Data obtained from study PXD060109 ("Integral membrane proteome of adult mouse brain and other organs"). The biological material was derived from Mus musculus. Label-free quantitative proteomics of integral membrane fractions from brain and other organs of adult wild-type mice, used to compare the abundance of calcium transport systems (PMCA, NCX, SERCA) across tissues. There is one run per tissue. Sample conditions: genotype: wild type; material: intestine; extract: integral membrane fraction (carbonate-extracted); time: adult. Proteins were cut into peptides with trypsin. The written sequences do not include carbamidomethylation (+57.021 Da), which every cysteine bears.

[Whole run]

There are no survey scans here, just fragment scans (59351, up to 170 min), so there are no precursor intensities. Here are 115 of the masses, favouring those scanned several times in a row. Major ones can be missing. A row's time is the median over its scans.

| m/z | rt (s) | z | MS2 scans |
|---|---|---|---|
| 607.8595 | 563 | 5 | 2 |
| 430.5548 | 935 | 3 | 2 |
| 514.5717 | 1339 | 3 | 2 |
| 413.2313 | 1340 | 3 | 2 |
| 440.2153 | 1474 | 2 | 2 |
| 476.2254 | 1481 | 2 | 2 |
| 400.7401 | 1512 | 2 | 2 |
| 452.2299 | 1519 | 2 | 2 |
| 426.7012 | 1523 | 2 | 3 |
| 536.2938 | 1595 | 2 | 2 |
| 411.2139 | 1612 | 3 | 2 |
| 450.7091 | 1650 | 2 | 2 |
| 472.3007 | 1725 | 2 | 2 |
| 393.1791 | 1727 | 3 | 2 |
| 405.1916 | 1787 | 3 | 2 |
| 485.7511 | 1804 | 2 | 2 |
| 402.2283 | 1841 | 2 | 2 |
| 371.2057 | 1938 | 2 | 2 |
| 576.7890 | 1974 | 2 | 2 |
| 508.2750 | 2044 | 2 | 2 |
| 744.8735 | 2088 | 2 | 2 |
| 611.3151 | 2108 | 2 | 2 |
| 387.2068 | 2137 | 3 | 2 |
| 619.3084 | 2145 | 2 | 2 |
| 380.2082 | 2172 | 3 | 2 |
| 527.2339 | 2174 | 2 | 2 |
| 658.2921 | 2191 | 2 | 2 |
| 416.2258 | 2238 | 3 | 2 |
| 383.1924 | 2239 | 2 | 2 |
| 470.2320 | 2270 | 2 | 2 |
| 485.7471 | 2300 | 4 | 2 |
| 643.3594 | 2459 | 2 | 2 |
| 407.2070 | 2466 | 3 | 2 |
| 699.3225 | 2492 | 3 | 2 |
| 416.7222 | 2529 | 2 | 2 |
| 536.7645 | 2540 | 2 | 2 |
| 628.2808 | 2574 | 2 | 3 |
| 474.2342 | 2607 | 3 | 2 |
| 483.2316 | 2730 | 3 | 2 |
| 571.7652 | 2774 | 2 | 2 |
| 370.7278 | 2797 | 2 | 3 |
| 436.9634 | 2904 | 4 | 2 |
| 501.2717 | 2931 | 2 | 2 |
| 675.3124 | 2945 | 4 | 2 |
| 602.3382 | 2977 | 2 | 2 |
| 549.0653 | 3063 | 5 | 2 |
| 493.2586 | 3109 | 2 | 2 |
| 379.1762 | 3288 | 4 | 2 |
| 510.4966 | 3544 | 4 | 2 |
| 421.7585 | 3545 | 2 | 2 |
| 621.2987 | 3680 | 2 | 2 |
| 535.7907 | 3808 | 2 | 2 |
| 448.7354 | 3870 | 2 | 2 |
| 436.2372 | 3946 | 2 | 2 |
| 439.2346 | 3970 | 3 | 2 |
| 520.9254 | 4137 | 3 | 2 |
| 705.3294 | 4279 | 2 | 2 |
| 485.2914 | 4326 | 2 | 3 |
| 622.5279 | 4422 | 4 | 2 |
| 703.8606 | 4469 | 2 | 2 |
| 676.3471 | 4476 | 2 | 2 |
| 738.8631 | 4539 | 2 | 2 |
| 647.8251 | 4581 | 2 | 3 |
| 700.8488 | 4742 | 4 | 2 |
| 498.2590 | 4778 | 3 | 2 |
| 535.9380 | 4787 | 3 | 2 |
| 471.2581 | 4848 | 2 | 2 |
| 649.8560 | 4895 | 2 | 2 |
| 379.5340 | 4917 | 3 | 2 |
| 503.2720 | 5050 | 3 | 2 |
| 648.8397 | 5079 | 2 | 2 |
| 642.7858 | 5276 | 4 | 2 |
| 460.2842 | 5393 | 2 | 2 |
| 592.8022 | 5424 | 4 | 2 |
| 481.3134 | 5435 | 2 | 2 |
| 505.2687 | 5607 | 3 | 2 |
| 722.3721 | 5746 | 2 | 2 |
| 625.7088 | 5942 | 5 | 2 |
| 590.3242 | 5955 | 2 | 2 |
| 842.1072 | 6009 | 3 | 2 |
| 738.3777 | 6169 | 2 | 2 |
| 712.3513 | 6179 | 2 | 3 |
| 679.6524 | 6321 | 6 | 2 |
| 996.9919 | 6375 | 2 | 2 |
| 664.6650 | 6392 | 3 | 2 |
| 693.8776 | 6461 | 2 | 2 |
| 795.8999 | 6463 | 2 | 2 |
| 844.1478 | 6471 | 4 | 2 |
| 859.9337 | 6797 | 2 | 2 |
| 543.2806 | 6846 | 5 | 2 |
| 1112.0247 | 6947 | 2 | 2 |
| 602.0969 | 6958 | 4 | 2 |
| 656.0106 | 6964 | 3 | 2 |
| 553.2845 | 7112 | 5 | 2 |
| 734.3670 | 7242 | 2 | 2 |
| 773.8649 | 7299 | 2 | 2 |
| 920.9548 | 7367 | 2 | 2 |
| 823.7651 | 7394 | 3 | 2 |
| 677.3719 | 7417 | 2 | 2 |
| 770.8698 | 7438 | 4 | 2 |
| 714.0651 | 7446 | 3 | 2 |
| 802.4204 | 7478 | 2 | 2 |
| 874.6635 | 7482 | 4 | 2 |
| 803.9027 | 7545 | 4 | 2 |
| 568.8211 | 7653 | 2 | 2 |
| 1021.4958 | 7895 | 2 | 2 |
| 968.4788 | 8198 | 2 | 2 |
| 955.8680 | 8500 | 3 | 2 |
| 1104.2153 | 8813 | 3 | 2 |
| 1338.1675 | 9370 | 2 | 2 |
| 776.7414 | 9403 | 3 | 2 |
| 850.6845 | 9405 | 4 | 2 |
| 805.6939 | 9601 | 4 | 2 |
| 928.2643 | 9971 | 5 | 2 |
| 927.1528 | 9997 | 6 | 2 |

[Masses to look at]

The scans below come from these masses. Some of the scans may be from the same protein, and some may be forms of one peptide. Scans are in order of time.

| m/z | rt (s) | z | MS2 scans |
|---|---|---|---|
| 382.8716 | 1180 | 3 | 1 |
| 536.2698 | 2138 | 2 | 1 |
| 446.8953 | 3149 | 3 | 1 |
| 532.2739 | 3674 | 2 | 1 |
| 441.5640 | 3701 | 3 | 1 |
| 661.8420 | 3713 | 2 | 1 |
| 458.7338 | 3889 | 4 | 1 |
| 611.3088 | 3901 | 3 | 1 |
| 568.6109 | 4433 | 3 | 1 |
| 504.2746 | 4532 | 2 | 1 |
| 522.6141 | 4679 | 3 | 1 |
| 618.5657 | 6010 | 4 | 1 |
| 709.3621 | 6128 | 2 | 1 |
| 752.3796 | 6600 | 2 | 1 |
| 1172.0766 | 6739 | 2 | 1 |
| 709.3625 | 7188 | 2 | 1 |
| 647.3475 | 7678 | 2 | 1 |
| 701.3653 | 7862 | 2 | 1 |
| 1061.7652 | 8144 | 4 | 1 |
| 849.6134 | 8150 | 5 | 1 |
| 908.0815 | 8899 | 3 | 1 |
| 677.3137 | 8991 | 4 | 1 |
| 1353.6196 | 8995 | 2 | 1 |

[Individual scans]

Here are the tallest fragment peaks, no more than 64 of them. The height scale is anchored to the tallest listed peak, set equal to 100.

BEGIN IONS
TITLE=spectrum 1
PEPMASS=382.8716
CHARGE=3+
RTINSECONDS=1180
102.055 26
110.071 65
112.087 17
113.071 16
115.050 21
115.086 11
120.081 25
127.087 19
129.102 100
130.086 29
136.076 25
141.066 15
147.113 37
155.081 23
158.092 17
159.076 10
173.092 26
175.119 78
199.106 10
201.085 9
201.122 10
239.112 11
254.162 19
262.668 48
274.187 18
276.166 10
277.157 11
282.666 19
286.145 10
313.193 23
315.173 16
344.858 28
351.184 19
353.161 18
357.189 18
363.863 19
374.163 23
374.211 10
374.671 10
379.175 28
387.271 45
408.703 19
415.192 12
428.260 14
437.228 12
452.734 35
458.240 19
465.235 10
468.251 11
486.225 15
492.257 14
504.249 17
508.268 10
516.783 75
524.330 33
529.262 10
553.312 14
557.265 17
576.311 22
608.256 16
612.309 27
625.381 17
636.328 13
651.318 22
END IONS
Sequence: GGPRPESYRK
Confidence in the match: 65%
Peaks accounted for: imm(E) 102.06 | imm(R-NH3) 112.09 | b2 115.05 | y1-H2O 129.10 | y1-NH3 130.09 | imm(Y) 136.08 | y1 147.11 | y4++ 277.16 | y8+++ 344.86 | b4-NH3 351.18 | y9+++ 363.86 | y7++ 468.25 | y8-NH3++ 508.27 | y8++ 516.78 | y4 553.31

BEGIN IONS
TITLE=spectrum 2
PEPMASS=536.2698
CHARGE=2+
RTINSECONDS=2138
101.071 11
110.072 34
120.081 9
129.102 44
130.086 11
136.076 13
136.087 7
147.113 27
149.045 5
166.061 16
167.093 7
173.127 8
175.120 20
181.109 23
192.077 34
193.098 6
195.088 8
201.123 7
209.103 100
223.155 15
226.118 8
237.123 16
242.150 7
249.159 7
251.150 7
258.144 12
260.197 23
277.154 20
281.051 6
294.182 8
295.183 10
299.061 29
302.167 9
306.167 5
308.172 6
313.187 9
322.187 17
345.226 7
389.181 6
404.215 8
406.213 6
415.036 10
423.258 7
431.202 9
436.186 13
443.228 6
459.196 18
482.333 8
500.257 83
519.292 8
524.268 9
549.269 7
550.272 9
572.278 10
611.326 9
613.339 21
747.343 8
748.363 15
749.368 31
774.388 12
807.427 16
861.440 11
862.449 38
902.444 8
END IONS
Sequence: TYGHIPNGGR
Confidence in the match: 90%
Peaks accounted for: imm(H) 110.07 | imm(Y) 136.08 | y1 175.12 | a2 237.12 | int GHI 308.17 | y8++ 404.22 | a4 431.20 | b4 459.20 | y5 500.26 | b5 572.28 | y6 613.34 | y8 807.43
Probable co-eluting peptide: AHIAQLCEK, 2+, precursor 535.28. Ions: y1 147.11 | b2 209.10 | b3 322.19 | y3 436.19 | y4 549.27 | y6 748.36

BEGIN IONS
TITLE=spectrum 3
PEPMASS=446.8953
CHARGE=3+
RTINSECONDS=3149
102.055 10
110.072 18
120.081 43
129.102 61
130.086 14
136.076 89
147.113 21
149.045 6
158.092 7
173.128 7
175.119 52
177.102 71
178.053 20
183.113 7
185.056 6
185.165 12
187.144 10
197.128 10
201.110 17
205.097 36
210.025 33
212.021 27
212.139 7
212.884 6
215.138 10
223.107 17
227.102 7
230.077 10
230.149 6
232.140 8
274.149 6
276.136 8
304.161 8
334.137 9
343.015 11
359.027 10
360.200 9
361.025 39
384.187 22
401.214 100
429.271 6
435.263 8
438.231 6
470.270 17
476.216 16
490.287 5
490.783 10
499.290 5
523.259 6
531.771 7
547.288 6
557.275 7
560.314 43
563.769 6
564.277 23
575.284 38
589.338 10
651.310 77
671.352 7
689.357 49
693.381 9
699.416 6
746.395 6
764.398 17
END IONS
Sequence: M[Oxidation]KAEVLSYPER
Confidence in the match: 99%
Peaks accounted for: imm(E) 102.06 | imm(Y) 136.08 | y1-NH3 158.09 | y1 175.12 | y3++ 201.11 | b2-CH4SO 212.14 | b2 276.14 | y2 304.16 | y3-NH3 384.19 | y3 401.21 | b4 476.22 | a5 547.29 | b5-H2O 557.28 | y4 564.28 | b5 575.28 | y5 651.31 | y6 764.40

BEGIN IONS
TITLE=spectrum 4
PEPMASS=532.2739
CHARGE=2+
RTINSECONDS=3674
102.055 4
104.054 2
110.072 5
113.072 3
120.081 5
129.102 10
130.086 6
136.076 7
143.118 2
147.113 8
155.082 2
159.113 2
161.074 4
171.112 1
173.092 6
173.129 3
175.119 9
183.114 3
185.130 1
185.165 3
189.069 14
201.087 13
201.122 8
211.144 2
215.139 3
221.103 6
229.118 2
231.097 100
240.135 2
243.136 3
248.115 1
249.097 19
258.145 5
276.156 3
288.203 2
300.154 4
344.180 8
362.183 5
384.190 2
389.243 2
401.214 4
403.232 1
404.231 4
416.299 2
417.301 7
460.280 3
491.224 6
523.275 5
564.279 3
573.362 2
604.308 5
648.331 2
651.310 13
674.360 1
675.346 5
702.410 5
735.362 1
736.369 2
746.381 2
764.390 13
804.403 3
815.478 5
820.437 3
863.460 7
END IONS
Against scan 3, the neutral mass is about 275.13 Da lighter. Recurring here: scan 3's y1, y3, y4, y5 and y6. Moved by the same mass: that scan's b4 to 201.09 (b2 here), b5 to 300.15 (b3 here).
Sequence: AEVLSYPER
Confidence in the match: 99%
Peaks accounted for: imm(E) 102.06 | imm(Y) 136.08 | a2 173.09 | y1 175.12 | b2 201.09 | b3 300.15 | y3-NH3 384.19 | y3 401.21 | y4 564.28 | y5 651.31 | y6-H2O 746.38 | y6 764.39 | y7 863.46

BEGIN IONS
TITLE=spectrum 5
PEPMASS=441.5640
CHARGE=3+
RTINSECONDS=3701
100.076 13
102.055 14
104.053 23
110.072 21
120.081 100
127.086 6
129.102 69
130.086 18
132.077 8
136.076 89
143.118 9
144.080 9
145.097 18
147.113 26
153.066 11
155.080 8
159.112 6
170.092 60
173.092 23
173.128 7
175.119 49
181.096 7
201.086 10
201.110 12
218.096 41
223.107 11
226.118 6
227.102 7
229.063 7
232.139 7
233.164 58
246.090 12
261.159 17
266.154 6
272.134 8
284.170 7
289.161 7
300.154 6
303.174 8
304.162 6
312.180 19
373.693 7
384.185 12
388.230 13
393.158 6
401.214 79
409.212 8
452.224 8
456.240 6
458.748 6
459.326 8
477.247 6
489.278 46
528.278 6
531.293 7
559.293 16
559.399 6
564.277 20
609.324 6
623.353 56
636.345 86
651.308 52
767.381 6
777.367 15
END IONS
Relative to scan 3, the neutral mass is about 15.99 Da lighter. Recurring here: scan 3's y1, y2, y3, y3++, y4 and y5. Shifted by that mass: that scan's b5 to 559.29.
Sequence: MKAEVLSYPER
Confidence in the match: 99%
Peaks accounted for: imm(E) 102.06 | imm(M) 104.05 | imm(Y) 136.08 | y1 175.12 | y3++ 201.11 | int AEV 300.15 | y2 304.16 | y6-H2O++ 373.69 | y3-NH3 384.19 | y3 401.21 | a5 531.29 | b5 559.29 | y4 564.28 | y5 651.31
Probable co-eluting peptide: NMFTVNR, 2+, precursor 441.22. Ions: b2 246.09 | y2 289.16 | y3 388.23 | b3 393.16 | y4 489.28 | y5 636.35 | y6 767.38

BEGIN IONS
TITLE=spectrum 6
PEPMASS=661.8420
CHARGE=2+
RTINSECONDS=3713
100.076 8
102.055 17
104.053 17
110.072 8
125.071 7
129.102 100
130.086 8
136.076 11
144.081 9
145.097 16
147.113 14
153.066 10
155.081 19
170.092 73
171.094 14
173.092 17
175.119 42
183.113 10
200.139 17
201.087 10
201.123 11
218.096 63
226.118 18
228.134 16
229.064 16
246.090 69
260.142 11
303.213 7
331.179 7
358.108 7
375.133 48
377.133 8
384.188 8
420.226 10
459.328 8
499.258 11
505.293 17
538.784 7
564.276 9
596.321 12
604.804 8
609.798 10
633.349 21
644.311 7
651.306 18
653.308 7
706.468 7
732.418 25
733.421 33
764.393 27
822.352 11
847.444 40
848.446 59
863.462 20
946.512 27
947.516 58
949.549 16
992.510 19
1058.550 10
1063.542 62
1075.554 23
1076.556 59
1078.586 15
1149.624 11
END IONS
The same neutral mass as scan 5, at another charge and at about the same time. Recurring here: that scan's y1, y4 and y5.
Sequence: MKAEVLSYPER
Confidence in the match: 99%
Peaks accounted for: imm(E) 102.06 | imm(M) 104.05 | imm(Y) 136.08 | y1 175.12 | b2 260.14 | b3 331.18 | y3-NH3 384.19 | y4 564.28 | y10++ 596.32 | y5 651.31 | y6 764.39 | y7 863.46 | y8 992.51 | y9 1063.54
Probable co-eluting peptide: NMEVDVQAMKR, 2+, precursor 660.82. Ions: b2 246.09 | y2 303.21 | b3 375.13 | y4 505.29 | y5 633.35 | y6 732.42 | y7 847.44 | y8 946.51 | y9 1075.55

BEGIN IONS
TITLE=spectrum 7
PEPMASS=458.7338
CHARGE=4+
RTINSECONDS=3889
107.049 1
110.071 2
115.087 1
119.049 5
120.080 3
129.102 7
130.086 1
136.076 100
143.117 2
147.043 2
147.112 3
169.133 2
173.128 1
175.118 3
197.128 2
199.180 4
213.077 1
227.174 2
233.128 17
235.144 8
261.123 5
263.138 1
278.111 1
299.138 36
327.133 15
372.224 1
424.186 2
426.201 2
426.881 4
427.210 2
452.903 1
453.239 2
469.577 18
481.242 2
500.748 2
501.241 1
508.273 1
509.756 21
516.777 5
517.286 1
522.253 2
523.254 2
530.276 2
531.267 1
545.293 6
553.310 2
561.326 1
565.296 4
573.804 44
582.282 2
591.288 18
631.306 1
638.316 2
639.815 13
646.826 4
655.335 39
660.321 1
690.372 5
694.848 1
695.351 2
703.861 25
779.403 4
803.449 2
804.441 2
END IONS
Sequence: YYVPYGGPRPESYRK
Confidence in the match: 99%
Peaks accounted for: y1-H2O 129.10 | y1-NH3 130.09 | imm(Y) 136.08 | y1 147.11 | int VP-CO 169.13 | int VP 197.13 | int PY-CO 233.13 | int YV-CO 235.14 | int PY 261.12 | int YV 263.14 | int YGG 278.11 | a2 299.14 | b2 327.13 | b3 426.20 | y12+++ 469.58 | y8-NH3++ 508.27 | y8++ 516.78 | b4 523.25 | y9++ 545.29 | y4 553.31 | y10++ 573.80 | b11-H2O++ 631.31 | y11-NH3++ 646.83 | y11++ 655.34 | y12-NH3++ 695.35 | y12++ 703.86 | y6 779.40

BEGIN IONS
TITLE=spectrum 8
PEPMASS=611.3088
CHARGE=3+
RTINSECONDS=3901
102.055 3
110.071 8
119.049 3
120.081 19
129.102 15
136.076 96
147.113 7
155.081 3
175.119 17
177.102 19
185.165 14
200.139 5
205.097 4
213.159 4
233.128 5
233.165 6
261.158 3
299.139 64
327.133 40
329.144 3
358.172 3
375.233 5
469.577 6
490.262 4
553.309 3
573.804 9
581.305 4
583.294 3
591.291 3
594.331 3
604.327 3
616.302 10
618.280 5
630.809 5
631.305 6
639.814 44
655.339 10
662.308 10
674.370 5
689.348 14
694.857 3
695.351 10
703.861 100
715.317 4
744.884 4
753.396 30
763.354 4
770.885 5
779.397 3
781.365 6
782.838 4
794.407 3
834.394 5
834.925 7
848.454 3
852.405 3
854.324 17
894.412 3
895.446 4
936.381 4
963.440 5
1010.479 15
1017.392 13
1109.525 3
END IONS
The same neutral mass as scan 7, in a different charge state and at about the same time. Recurring here: that scan's b2, y1, y4, y6, y10++, y11++, y12++ and y12+++.
Sequence: YYVPYGGPRPESYRK
Confidence in the match: 99%
Peaks accounted for: imm(E) 102.06 | y1-H2O 129.10 | imm(Y) 136.08 | y1 147.11 | int GP 155.08 | a2 299.14 | b2 327.13 | y12+++ 469.58 | y4 553.31 | y10++ 573.80 | b11-H2O++ 631.31 | y11++ 655.34 | y12-H2O++ 694.86 | y12-NH3++ 695.35 | y12++ 703.86 | y13-NH3++ 744.88 | y13++ 753.40 | y6 779.40 | b14-H2O++ 834.39 | y14++ 834.93

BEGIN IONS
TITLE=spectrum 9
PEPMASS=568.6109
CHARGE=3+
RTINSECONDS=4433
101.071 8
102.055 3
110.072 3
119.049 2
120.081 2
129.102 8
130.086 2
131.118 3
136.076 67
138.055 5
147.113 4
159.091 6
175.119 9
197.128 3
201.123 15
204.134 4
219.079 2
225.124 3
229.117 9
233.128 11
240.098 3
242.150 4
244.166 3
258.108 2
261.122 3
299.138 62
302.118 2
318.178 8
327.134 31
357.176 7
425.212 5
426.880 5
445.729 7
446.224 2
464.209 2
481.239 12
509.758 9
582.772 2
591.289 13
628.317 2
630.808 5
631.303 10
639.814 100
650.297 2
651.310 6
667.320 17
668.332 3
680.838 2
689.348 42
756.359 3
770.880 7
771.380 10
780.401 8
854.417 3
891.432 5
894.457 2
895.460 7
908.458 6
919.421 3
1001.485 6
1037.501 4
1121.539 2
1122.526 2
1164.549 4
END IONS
Relative to scan 8, this peptide measures about 128.09 Da lighter. The peaks in common include scan 8's b2. Moved by the same mass, divided by the ion's charge: that scan's y4 to 425.21 (y3 here), y6 to 651.31 (y5 here), y10++ to 509.76 (y9++ here), y11++ to 591.29 (y10++ here), y12++ to 639.81 (y11++ here).
Sequence: YYVPYGGPRPESYR
Confidence in the match: 99%
Peaks accounted for: imm(E) 102.06 | imm(Y) 136.08 | y1 175.12 | int VP 197.13 | int PY-CO 233.13 | int PY 261.12 | a2 299.14 | b2 327.13 | y3 425.21 | y11+++ 426.88 | y9++ 509.76 | y10-NH3++ 582.77 | y10++ 591.29 | int PYGGPR 628.32 | y11-H2O++ 630.81 | b11-H2O++ 631.30 | y11++ 639.81 | y5 651.31 | y12-NH3++ 680.84 | y12++ 689.35 | y13++ 770.88 | y13++ isotope 771.38 | y9-NH3 1001.49 | y10-NH3 1164.55
Probable co-eluting peptide: VEQLWYNGK, 2+, precursor 568.79. Ions: y1 147.11 | y2 204.13 | b2 229.12 | y3 318.18 | b3 357.18 | y4 481.24 | y5 667.32 | y6 780.40 | y7 908.46 | y8 1037.50

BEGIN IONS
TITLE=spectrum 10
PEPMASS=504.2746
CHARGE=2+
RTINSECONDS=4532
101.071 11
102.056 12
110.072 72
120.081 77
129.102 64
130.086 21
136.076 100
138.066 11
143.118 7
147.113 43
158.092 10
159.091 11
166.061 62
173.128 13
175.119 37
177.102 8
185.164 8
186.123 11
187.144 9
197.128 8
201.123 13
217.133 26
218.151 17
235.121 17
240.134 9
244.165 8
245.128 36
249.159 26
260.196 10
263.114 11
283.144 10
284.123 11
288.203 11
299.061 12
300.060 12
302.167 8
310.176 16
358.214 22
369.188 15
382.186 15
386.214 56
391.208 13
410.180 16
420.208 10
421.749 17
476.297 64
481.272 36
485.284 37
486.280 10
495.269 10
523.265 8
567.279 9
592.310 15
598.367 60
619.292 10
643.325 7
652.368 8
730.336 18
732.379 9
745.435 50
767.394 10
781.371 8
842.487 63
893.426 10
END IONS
Sequence: [Formyl]-HPFIVPGGR
Confidence in the match: 90%
Peaks accounted for: imm(H) 110.07 | imm(F) 120.08 | a1 138.07 | y1-NH3 158.09 | b1 166.06 | y1 175.12 | int VP 197.13 | int PF-CO 217.13 | a2 235.12 | int PF 245.13 | b2 263.11 | int PFI 358.21 | y4-NH3 369.19 | a3 382.19 | y4 386.21 | b3 410.18 | y8++ 421.75 | y5 485.28 | prec-H2O++ 495.27 | b4 523.27 | y6 598.37 | y7 745.44 | y8 842.49

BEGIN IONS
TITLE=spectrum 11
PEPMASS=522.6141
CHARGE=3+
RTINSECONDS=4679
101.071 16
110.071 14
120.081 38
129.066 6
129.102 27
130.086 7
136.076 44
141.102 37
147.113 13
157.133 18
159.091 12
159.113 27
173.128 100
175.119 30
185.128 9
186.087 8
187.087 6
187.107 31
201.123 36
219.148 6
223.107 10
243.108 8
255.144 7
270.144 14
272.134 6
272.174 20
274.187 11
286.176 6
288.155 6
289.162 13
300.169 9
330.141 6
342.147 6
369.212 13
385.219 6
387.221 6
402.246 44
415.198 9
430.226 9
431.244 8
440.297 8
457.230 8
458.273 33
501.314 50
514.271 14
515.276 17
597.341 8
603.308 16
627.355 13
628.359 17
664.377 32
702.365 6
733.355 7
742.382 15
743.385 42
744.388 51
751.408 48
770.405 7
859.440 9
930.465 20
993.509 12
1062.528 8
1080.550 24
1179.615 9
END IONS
Sequence: TVSVVSGGQSYVLNR
Confidence in the match: 99%
Peaks accounted for: imm(Q) 101.07 | imm(Y) 136.08 | int VS-CO 159.11 | a2 173.13 | y1 175.12 | int GQ 186.09 | int VS 187.11 | b2 201.12 | int GGQ 243.11 | b3-H2O 270.14 | y2-NH3 272.13 | int VSV 286.18 | b3 288.16 | y2 289.16 | int SGGQ 330.14 | b4-H2O 369.21 | y3-NH3 385.22 | b4 387.22 | y3 402.25 | y4 501.31 | y5 664.38 | y6 751.41 | y9 993.51 | y10-H2O 1062.53 | y10 1080.55 | y11 1179.62
Probable co-eluting peptide: LWDIGGQPR, 2+, precursor 521.28. Ions: y2 272.17 | b2 300.17 | b3 415.20 | y5 514.27 | y6 627.36 | y7 742.38

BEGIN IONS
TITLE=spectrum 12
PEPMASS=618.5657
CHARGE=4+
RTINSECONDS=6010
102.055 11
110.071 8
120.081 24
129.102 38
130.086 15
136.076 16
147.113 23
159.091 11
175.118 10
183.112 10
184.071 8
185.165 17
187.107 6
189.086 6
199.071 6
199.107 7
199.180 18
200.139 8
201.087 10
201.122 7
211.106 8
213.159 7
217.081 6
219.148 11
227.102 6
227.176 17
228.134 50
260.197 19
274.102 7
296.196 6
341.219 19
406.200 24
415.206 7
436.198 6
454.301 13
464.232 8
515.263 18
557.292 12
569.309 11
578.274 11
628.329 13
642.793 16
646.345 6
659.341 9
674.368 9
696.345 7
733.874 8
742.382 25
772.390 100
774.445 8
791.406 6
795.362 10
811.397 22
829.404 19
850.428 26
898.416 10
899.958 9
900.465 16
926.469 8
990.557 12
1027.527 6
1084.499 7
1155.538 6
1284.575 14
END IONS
Sequence: KDAELANSVPEGDRETLWAELK
Confidence in the match: 90%
Peaks accounted for: imm(E) 102.06 | y1-H2O 129.10 | y1-NH3 130.09 | y1 147.11 | imm(W) 159.09 | b2-NH3 227.10 | y2 260.20 | b8-H2O++ 406.20 | b8++ 415.21 | y13+++ 515.26 | b5 557.29 | b6 628.33 | y11++ 659.34 | y13++ 772.39 | b8-H2O 811.40 | b8 829.40

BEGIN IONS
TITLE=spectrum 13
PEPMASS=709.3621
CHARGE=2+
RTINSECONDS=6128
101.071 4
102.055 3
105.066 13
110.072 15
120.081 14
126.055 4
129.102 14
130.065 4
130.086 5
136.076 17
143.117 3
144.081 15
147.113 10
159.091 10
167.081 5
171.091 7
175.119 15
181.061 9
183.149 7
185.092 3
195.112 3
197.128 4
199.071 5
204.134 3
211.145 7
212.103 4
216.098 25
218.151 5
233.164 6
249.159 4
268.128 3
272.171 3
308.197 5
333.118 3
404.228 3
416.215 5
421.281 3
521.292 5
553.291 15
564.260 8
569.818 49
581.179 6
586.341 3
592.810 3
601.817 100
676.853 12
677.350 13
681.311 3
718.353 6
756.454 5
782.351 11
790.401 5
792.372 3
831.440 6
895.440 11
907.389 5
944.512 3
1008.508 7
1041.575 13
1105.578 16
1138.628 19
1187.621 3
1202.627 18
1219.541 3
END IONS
Sequence: SQPPLLTLM[Oxidation]MDR
Confidence in the match: 55%
Close rivals: SQPPLLTLMM[Oxidation]DR 40%
Peaks accounted for, taking the likeliest candidate: imm(Q) 101.07 | y1 175.12 | b2-NH3 199.07 | b2 216.10 | int PPL 308.20 | int PPLL 421.28 | y9-CH4SO++ 521.29 | y9++ 553.29 | y10-CH4SO++ 569.82 | y10-H2O++ 592.81 | y10++ 601.82 | y5 681.31 | y6-CH4SO 718.35 | y6 782.35 | y7-CH4SO 831.44 | y7 895.44 | y9-CH4SO 1041.58 | y9 1105.58 | y10-CH4SO 1138.63 | y10 1202.63

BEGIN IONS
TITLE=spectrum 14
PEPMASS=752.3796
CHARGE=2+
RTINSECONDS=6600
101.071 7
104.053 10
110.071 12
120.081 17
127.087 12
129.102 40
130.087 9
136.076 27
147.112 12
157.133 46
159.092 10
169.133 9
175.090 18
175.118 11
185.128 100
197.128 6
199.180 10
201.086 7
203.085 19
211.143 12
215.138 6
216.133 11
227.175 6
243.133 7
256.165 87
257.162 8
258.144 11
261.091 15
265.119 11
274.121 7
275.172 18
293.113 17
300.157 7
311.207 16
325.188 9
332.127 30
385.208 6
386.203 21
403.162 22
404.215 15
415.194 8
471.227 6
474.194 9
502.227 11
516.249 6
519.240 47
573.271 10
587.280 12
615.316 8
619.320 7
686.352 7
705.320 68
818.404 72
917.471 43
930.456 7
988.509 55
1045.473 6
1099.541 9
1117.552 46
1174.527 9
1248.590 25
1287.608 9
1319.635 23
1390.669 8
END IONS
Sequence: LAAMEAVLWDEQK
Confidence in the match: 99%
Peaks accounted for: imm(Q) 101.07 | imm(M) 104.05 | y1-H2O 129.10 | y1-NH3 130.09 | y1 147.11 | a2 157.13 | imm(W) 159.09 | int AM-CO 175.09 | b2 185.13 | int EA 201.09 | int AM 203.09 | b3 256.17 | y2-H2O 257.16 | y2-NH3 258.14 | int ME 261.09 | int AAM 274.12 | y2 275.17 | int EAV 300.16 | int AME 332.13 | y3-H2O 386.20 | int AAME 403.16 | y3 404.22 | int LWD 415.19 | b5 516.25 | y4 519.24 | b6 587.28 | b7 686.35 | y5 705.32 | y6 818.40 | y7 917.47 | y8 988.51 | y9-H2O 1099.54 | y9 1117.55 | y10 1248.59 | y11 1319.64 | y12 1390.67

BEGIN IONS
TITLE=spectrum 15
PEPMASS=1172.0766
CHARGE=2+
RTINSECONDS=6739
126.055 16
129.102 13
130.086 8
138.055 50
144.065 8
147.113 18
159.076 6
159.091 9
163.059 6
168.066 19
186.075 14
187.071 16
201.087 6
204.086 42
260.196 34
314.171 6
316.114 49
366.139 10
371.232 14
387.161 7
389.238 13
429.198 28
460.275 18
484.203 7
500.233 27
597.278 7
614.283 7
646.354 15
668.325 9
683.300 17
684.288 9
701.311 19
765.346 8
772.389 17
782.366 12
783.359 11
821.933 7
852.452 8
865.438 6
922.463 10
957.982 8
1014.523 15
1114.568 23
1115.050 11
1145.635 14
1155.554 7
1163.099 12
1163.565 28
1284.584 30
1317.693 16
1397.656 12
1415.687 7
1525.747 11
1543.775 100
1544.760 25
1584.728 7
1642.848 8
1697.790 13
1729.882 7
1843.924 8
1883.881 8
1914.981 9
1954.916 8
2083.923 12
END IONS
Relative to scan 12, the neutral mass is about 128.10 Da lighter. Recurring here: scan 12's y1, y2 and y13++. Shifted by that mass: that scan's b5 to 429.20 (b4 here), b6 to 500.23 (b5 here), b8 to 701.31 (b7 here).
Sequence: DAELANSVPEGDRETLWAELK
Confidence in the match: 99%
Peaks accounted for: y1-H2O 129.10 | y1-NH3 130.09 | y1 147.11 | a2 159.08 | imm(W) 159.09 | b2 187.07 | int AE 201.09 | y2 260.20 | int AEL 314.17 | b3 316.11 | y3-H2O 371.23 | y3 389.24 | b4 429.20 | y4 460.28 | b5 500.23 | b6 614.28 | y5 646.35 | b7-H2O 683.30 | b7-NH3 684.29 | b7 701.31 | y13++ 772.39 | b8-H2O 782.37 | b8-NH3 783.36 | y14++ 821.93 | y15++ 865.44 | y16++ 922.46 | y17++ 957.98 | y18++ 1014.52 | y20++ 1114.57 | y9 1145.64 | prec-NH3++ 1163.57 | y11 1317.69 | y13-H2O 1525.75 | y13 1543.78 | b15 1584.73 | y14 1642.85 | b16 1697.79 | y15 1729.88 | y16 1843.92 | b17 1883.88 | y17 1914.98 | b18 1954.92 | b19 2083.92

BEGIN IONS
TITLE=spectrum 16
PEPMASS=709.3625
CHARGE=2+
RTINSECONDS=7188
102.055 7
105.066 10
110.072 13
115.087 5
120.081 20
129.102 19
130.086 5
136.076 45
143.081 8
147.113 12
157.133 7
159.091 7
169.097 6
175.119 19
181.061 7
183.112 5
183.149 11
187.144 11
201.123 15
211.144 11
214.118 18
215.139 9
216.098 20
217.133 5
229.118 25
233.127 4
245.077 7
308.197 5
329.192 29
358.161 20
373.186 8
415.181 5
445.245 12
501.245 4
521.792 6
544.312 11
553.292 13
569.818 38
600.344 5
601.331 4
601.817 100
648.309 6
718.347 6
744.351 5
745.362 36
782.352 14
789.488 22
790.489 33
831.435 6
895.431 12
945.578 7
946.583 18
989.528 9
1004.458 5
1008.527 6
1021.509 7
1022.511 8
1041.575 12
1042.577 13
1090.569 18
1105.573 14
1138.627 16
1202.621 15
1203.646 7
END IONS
Sequence: SQPPLLTLM[Oxidation]MDR
Confidence in the match: 55%
Close rivals: SQPPLLTLMM[Oxidation]DR 45%
Peaks accounted for, taking the likeliest candidate: y1 175.12 | b2 216.10 | int PPL 308.20 | y9++ 553.29 | y10-CH4SO++ 569.82 | y10++ 601.82 | y6 782.35 | y7-CH4SO 831.44 | y7 895.43 | y8 1008.53 | y9-CH4SO 1041.58 | y9-CH4SO isotope 1042.58 | y9 1105.57 | y10-CH4SO 1138.63 | y10 1202.62

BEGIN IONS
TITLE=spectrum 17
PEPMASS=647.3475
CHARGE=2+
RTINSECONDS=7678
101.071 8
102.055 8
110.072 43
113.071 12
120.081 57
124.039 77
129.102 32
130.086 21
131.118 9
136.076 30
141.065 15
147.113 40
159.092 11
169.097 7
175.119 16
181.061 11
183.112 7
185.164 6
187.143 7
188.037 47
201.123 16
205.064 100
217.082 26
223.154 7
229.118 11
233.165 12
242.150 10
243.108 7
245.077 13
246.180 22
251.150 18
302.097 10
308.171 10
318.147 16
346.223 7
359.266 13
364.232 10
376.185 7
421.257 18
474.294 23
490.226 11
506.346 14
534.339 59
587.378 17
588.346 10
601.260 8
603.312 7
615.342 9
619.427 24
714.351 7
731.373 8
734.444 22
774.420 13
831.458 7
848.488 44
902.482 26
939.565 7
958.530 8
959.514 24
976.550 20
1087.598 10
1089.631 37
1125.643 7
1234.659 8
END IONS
Sequence: GM[Oxidation]LQNFLDLVK
Confidence in the match: 99%
Peaks accounted for: imm(Q) 101.07 | imm(F) 120.08 | y1-H2O 129.10 | y1-NH3 130.09 | b2-CH4SO 141.07 | y1 147.11 | b2 205.06 | y2 246.18 | b3 318.15 | y3 359.27 | int FLD 376.19 | y4 474.29 | int NFLD 490.23 | y5 587.38 | y6 734.44 | y7-NH3 831.46 | y7 848.49 | y8-H2O 958.53 | y8-NH3 959.51 | y8 976.55 | y9 1089.63

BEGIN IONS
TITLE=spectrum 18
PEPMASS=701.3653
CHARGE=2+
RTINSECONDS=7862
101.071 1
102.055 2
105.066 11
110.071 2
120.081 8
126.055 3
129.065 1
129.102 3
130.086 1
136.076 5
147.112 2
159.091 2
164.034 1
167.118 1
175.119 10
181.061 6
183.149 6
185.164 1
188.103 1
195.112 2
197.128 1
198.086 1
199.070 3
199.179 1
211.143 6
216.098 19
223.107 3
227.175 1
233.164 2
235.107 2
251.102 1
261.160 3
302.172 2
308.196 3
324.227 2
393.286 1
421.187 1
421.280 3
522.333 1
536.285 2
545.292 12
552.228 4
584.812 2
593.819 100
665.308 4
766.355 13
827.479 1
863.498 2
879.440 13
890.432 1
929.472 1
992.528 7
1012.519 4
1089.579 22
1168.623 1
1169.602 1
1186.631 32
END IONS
Sequence: SQPPLLTLMMDR
Confidence in the match: 99%
Peaks accounted for: imm(Q) 101.07 | int PP-CO 167.12 | y1 175.12 | int PL-CO 183.15 | a2 188.10 | int PP 195.11 | b2-H2O 198.09 | b2-NH3 199.07 | int LL-CO 199.18 | int PL 211.14 | b2 216.10 | int LL 227.18 | int PPL 308.20 | int PLL 324.23 | y3 421.19 | int PPLL 421.28 | y9-H2O++ 536.29 | y9++ 545.29 | y4 552.23 | y10-H2O++ 584.81 | y10++ 593.82 | y5 665.31 | y6 766.36 | y7 879.44 | y8 992.53 | y9 1089.58 | y10-H2O 1168.62 | y10-NH3 1169.60 | y10 1186.63

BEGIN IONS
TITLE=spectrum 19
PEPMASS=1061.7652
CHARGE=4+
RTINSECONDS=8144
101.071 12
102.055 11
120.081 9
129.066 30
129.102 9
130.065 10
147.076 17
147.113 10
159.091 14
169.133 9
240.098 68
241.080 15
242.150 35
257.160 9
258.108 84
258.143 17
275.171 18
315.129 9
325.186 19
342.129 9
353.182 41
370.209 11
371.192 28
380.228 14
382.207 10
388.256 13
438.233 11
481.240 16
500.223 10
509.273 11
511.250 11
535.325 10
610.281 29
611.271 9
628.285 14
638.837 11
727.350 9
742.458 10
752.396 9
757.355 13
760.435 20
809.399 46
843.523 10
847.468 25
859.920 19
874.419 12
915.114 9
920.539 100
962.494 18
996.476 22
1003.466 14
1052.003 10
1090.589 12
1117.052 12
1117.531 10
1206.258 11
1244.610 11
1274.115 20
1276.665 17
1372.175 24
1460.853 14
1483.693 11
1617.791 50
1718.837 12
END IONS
Sequence: EQLQEFVQSHFQPVGQELQSWTPEDWKDSPQFLQK
Confidence in the match: 99%
Peaks accounted for: imm(Q) 101.07 | a1 102.06 | imm(F) 120.08 | y1-H2O 129.10 | y1 147.11 | imm(W) 159.09 | b2-H2O 240.10 | b2-NH3 241.08 | int QL 242.15 | y2-H2O 257.16 | b2 258.11 | y2-NH3 258.14 | y2 275.17 | int GQE 315.13 | int QPV 325.19 | int PED 342.13 | b3-H2O 353.18 | int QLQ 370.21 | b3 371.19 | int QPVG 382.21 | y3 388.26 | b4-H2O 481.24 | int QSHF 500.22 | int PVGQE 511.25 | y4 535.33 | b5-H2O 610.28 | b5-NH3 611.27 | b5 628.29 | y10++ 638.84 | b6-H2O 757.36 | y6 760.44 | y13++ 809.40 | y7 847.47 | y14++ 859.92 | b7 874.42 | y23+++ 915.11 | y8 962.49 | y16++ 996.48 | y17-NH3++ 1052.00 | y9 1090.59 | y18++ 1117.05 | y30+++ 1206.26 | y21++ 1274.12 | y10 1276.67 | y23++ 1372.18 | b12-H2O 1483.69 | y13 1617.79 | y14 1718.84

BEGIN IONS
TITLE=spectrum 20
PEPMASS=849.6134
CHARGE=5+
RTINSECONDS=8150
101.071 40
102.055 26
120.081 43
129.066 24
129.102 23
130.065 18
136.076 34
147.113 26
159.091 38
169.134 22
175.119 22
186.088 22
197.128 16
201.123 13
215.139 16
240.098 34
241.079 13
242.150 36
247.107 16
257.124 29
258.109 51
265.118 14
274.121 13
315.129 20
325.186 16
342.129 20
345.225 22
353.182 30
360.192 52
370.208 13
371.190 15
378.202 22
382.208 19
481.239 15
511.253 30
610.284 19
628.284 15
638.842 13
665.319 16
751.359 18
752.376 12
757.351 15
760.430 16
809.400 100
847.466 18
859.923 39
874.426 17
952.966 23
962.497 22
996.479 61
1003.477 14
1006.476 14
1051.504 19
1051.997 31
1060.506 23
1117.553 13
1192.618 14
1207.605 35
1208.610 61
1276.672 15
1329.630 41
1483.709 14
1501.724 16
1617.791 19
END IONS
The same neutral mass as scan 19, in a different charge state and at about the same time. Shared peaks include scan 19's y7, y8, y10, y10++, y13, y13++, y14++ and y16++.
Sequence: EQLQEFVQSHFQPVGQELQSWTPEDWKDSPQFLQK
Confidence in the match: 90%
Peaks accounted for: imm(Q) 101.07 | a1 102.06 | imm(F) 120.08 | y1-H2O 129.10 | y1 147.11 | imm(W) 159.09 | int PV-CO 169.13 | int GQ 186.09 | int PV 197.13 | b2-H2O 240.10 | b2-NH3 241.08 | int QL 242.15 | b2 258.11 | int SW 274.12 | int GQE 315.13 | int QPV 325.19 | int PED 342.13 | b3-H2O 353.18 | int QLQ 370.21 | b3 371.19 | int QPVG 382.21 | b4-H2O 481.24 | int PVGQE 511.25 | b5-H2O 610.28 | b5 628.28 | y10++ 638.84 | b12++ 751.36 | b6-H2O 757.35 | y6 760.43 | y13++ 809.40 | y7 847.47 | y14++ 859.92 | b7 874.43 | y15++ 952.97 | y8 962.50 | y16++ 996.48 | b17++ 1006.48 | y17-H2O++ 1051.50 | y17-NH3++ 1052.00 | y17++ 1060.51 | y10 1276.67 | y33+++ 1329.63 | b12-H2O 1483.71 | b12 1501.72 | y13 1617.79

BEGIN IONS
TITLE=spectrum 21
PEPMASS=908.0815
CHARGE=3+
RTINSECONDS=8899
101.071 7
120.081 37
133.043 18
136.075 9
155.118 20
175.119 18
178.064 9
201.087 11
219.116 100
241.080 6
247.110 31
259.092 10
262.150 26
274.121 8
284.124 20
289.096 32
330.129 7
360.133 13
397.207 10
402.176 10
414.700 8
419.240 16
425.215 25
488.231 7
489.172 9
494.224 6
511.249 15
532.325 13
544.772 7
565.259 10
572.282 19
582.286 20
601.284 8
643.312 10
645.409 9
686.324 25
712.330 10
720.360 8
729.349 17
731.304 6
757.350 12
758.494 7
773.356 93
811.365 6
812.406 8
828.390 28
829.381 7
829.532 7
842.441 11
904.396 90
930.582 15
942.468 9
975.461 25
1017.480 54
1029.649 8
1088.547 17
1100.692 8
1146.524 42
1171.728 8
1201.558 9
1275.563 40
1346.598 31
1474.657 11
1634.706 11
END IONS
Sequence: M[Oxidation]VPADLNAFLCQAEELMSNFYSR
Confidence in the match: 99%
Peaks accounted for: imm(Q) 101.07 | imm(F) 120.08 | imm(C(cam)) 133.04 | imm(Y) 136.08 | y1 175.12 | int AE 201.09 | a2 219.12 | int EE-H2O 241.08 | b2 247.11 | int EE 259.09 | y2 262.15 | int LC 274.12 | int PAD 284.12 | int CQ 289.10 | int AEE 330.13 | int CQA 360.13 | int PADL 397.21 | y3 425.22 | int CQAE 489.17 | int PADLN 511.25 | y4 572.28 | int PADLNA 582.29 | b6 643.31 | y5 686.32 | b7 757.35 | y6 773.36 | b8-NH3 811.37 | b8 828.39 | y7 904.40 | b9 975.46 | y8 1017.48 | b10 1088.55 | y9 1146.52 | y10 1275.56 | y11 1346.60 | y12 1474.66 | y13 1634.71
Probable co-eluting peptide: LHTYLAGDAPTLADLAAVTALLLPFR, 3+, precursor 908.51. Ions: y3 419.24 | y4 532.33 | y5 645.41 | y6 758.49 | y7 829.53 | b9 942.47 | y9 1029.65

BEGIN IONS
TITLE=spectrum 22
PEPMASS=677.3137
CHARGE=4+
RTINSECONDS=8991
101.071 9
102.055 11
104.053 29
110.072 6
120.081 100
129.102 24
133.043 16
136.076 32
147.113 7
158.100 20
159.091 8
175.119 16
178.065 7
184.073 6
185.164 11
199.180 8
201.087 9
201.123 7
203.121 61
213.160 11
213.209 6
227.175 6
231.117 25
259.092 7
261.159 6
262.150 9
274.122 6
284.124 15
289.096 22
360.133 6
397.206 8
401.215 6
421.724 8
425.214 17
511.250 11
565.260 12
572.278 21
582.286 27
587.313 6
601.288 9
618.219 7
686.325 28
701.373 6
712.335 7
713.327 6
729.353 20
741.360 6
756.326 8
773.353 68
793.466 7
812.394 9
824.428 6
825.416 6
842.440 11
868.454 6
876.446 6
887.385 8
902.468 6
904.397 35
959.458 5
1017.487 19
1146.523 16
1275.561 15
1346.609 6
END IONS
Against scan 21, this peptide measures about 16.00 Da lighter. Recurring here: that scan's y4, y5, y6, y7, y8, y9, y10 and y11. Shifted by that mass: that scan's b2 to 231.12, b7 to 741.36, b8 to 812.39, b9 to 959.46.
Sequence: MVPADLNAFLCQAEELMSNFYSR
Confidence in the match: 99%
Peaks accounted for: imm(Q) 101.07 | imm(E) 102.06 | imm(M) 104.05 | imm(F) 120.08 | imm(C(cam)) 133.04 | imm(Y) 136.08 | y1 175.12 | int AE 201.09 | a2 203.12 | b2 231.12 | int EE 259.09 | int FL 261.16 | y2 262.15 | int LC 274.12 | int PAD 284.12 | int CQ 289.10 | int CQA 360.13 | int PADL 397.21 | y3 425.21 | int PADLN 511.25 | y9-NH3++ 565.26 | y4 572.28 | int PADLNA 582.29 | y5 686.33 | b7 741.36 | y6-NH3 756.33 | y6 773.35 | b8 812.39 | y7-NH3 887.39 | y7 904.40 | b9 959.46 | y8 1017.49 | y9 1146.52 | y10 1275.56 | y11 1346.61

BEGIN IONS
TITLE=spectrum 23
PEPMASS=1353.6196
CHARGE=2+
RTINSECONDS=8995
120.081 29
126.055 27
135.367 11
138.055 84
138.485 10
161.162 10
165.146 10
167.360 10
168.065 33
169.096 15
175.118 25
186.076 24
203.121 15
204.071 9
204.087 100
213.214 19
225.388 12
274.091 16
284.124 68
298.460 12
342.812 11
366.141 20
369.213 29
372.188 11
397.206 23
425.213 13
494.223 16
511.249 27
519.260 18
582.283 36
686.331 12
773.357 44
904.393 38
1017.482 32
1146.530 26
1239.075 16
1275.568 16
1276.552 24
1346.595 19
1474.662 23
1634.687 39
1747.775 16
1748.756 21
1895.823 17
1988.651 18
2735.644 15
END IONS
The same neutral mass as scan 22, in a different charge state and at about the same time. Shared peaks include that scan's y3, y5, y6, y7, y8, y9, y10 and y11.
Sequence: MVPADLNAFLCQAEELMSNFYSR
Confidence in the match: 99%
Peaks accounted for: imm(F) 120.08 | y1 175.12 | a2 203.12 | int PAD 284.12 | int PADL 397.21 | y3 425.21 | int PADLN 511.25 | int PADLNA 582.28 | y5 686.33 | y6 773.36 | y7 904.39 | y8 1017.48 | y9 1146.53 | y10 1275.57 | y11 1346.60 | y12 1474.66 | y13 1634.69 | y14 1747.78

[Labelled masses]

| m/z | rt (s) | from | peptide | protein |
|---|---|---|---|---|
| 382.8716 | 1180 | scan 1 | GGPRPESYRK (uncertain) | Treh, if the peptide is right |
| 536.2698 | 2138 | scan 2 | TYGHIPNGGR | Treh |
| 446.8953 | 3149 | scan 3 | M[Oxidation]KAEVLSYPER | Treh |
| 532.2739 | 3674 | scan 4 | AEVLSYPER | Treh |
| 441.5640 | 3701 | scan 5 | MKAEVLSYPER | Treh |
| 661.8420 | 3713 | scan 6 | MKAEVLSYPER | Treh |
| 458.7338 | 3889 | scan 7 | YYVPYGGPRPESYRK | Treh |
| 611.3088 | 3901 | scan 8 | YYVPYGGPRPESYRK | Treh |
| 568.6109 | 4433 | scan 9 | YYVPYGGPRPESYR | Treh |
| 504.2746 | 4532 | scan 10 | [Formyl]-HPFIVPGGR | Treh |
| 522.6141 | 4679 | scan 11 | TVSVVSGGQSYVLNR | Treh |
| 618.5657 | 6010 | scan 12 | KDAELANSVPEGDRETLWAELK | Treh |
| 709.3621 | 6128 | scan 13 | SQPPLLTLM[Oxidation]MDR (site uncertain) | Treh |
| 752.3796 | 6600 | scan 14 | LAAMEAVLWDEQK | Treh |
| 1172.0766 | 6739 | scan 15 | DAELANSVPEGDRETLWAELK | Treh |
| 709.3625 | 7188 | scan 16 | SQPPLLTLM[Oxidation]MDR (site uncertain) | Treh |
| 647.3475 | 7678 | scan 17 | GM[Oxidation]LQNFLDLVK | Treh |
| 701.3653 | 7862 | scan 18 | SQPPLLTLMMDR | Treh |
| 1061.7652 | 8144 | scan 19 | EQLQEFVQSHFQPVGQELQSWTPEDWKDSPQFLQK | Treh |
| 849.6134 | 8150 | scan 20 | EQLQEFVQSHFQPVGQELQSWTPEDWKDSPQFLQK | Treh |
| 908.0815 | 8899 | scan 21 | M[Oxidation]VPADLNAFLCQAEELMSNFYSR | Treh |
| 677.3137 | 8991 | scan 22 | MVPADLNAFLCQAEELMSNFYSR | Treh |
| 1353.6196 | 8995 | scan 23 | MVPADLNAFLCQAEELMSNFYSR | Treh |

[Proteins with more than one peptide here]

- Scans 2, 3, 4, 5, 6, 7, 8, 9, 10, 11, 12, 13, 14, 15, 16, 17, 18, 19, 20, 21, 22 and 23: 14 peptides of Trehalase (Treh, Q9JLT2). These scans cover residues 81-115, 139-149, 157-165, 192-212, 219-230, 260-310, 341-363 and 381-393 of its 576 residues. Scan 1 may belong here too.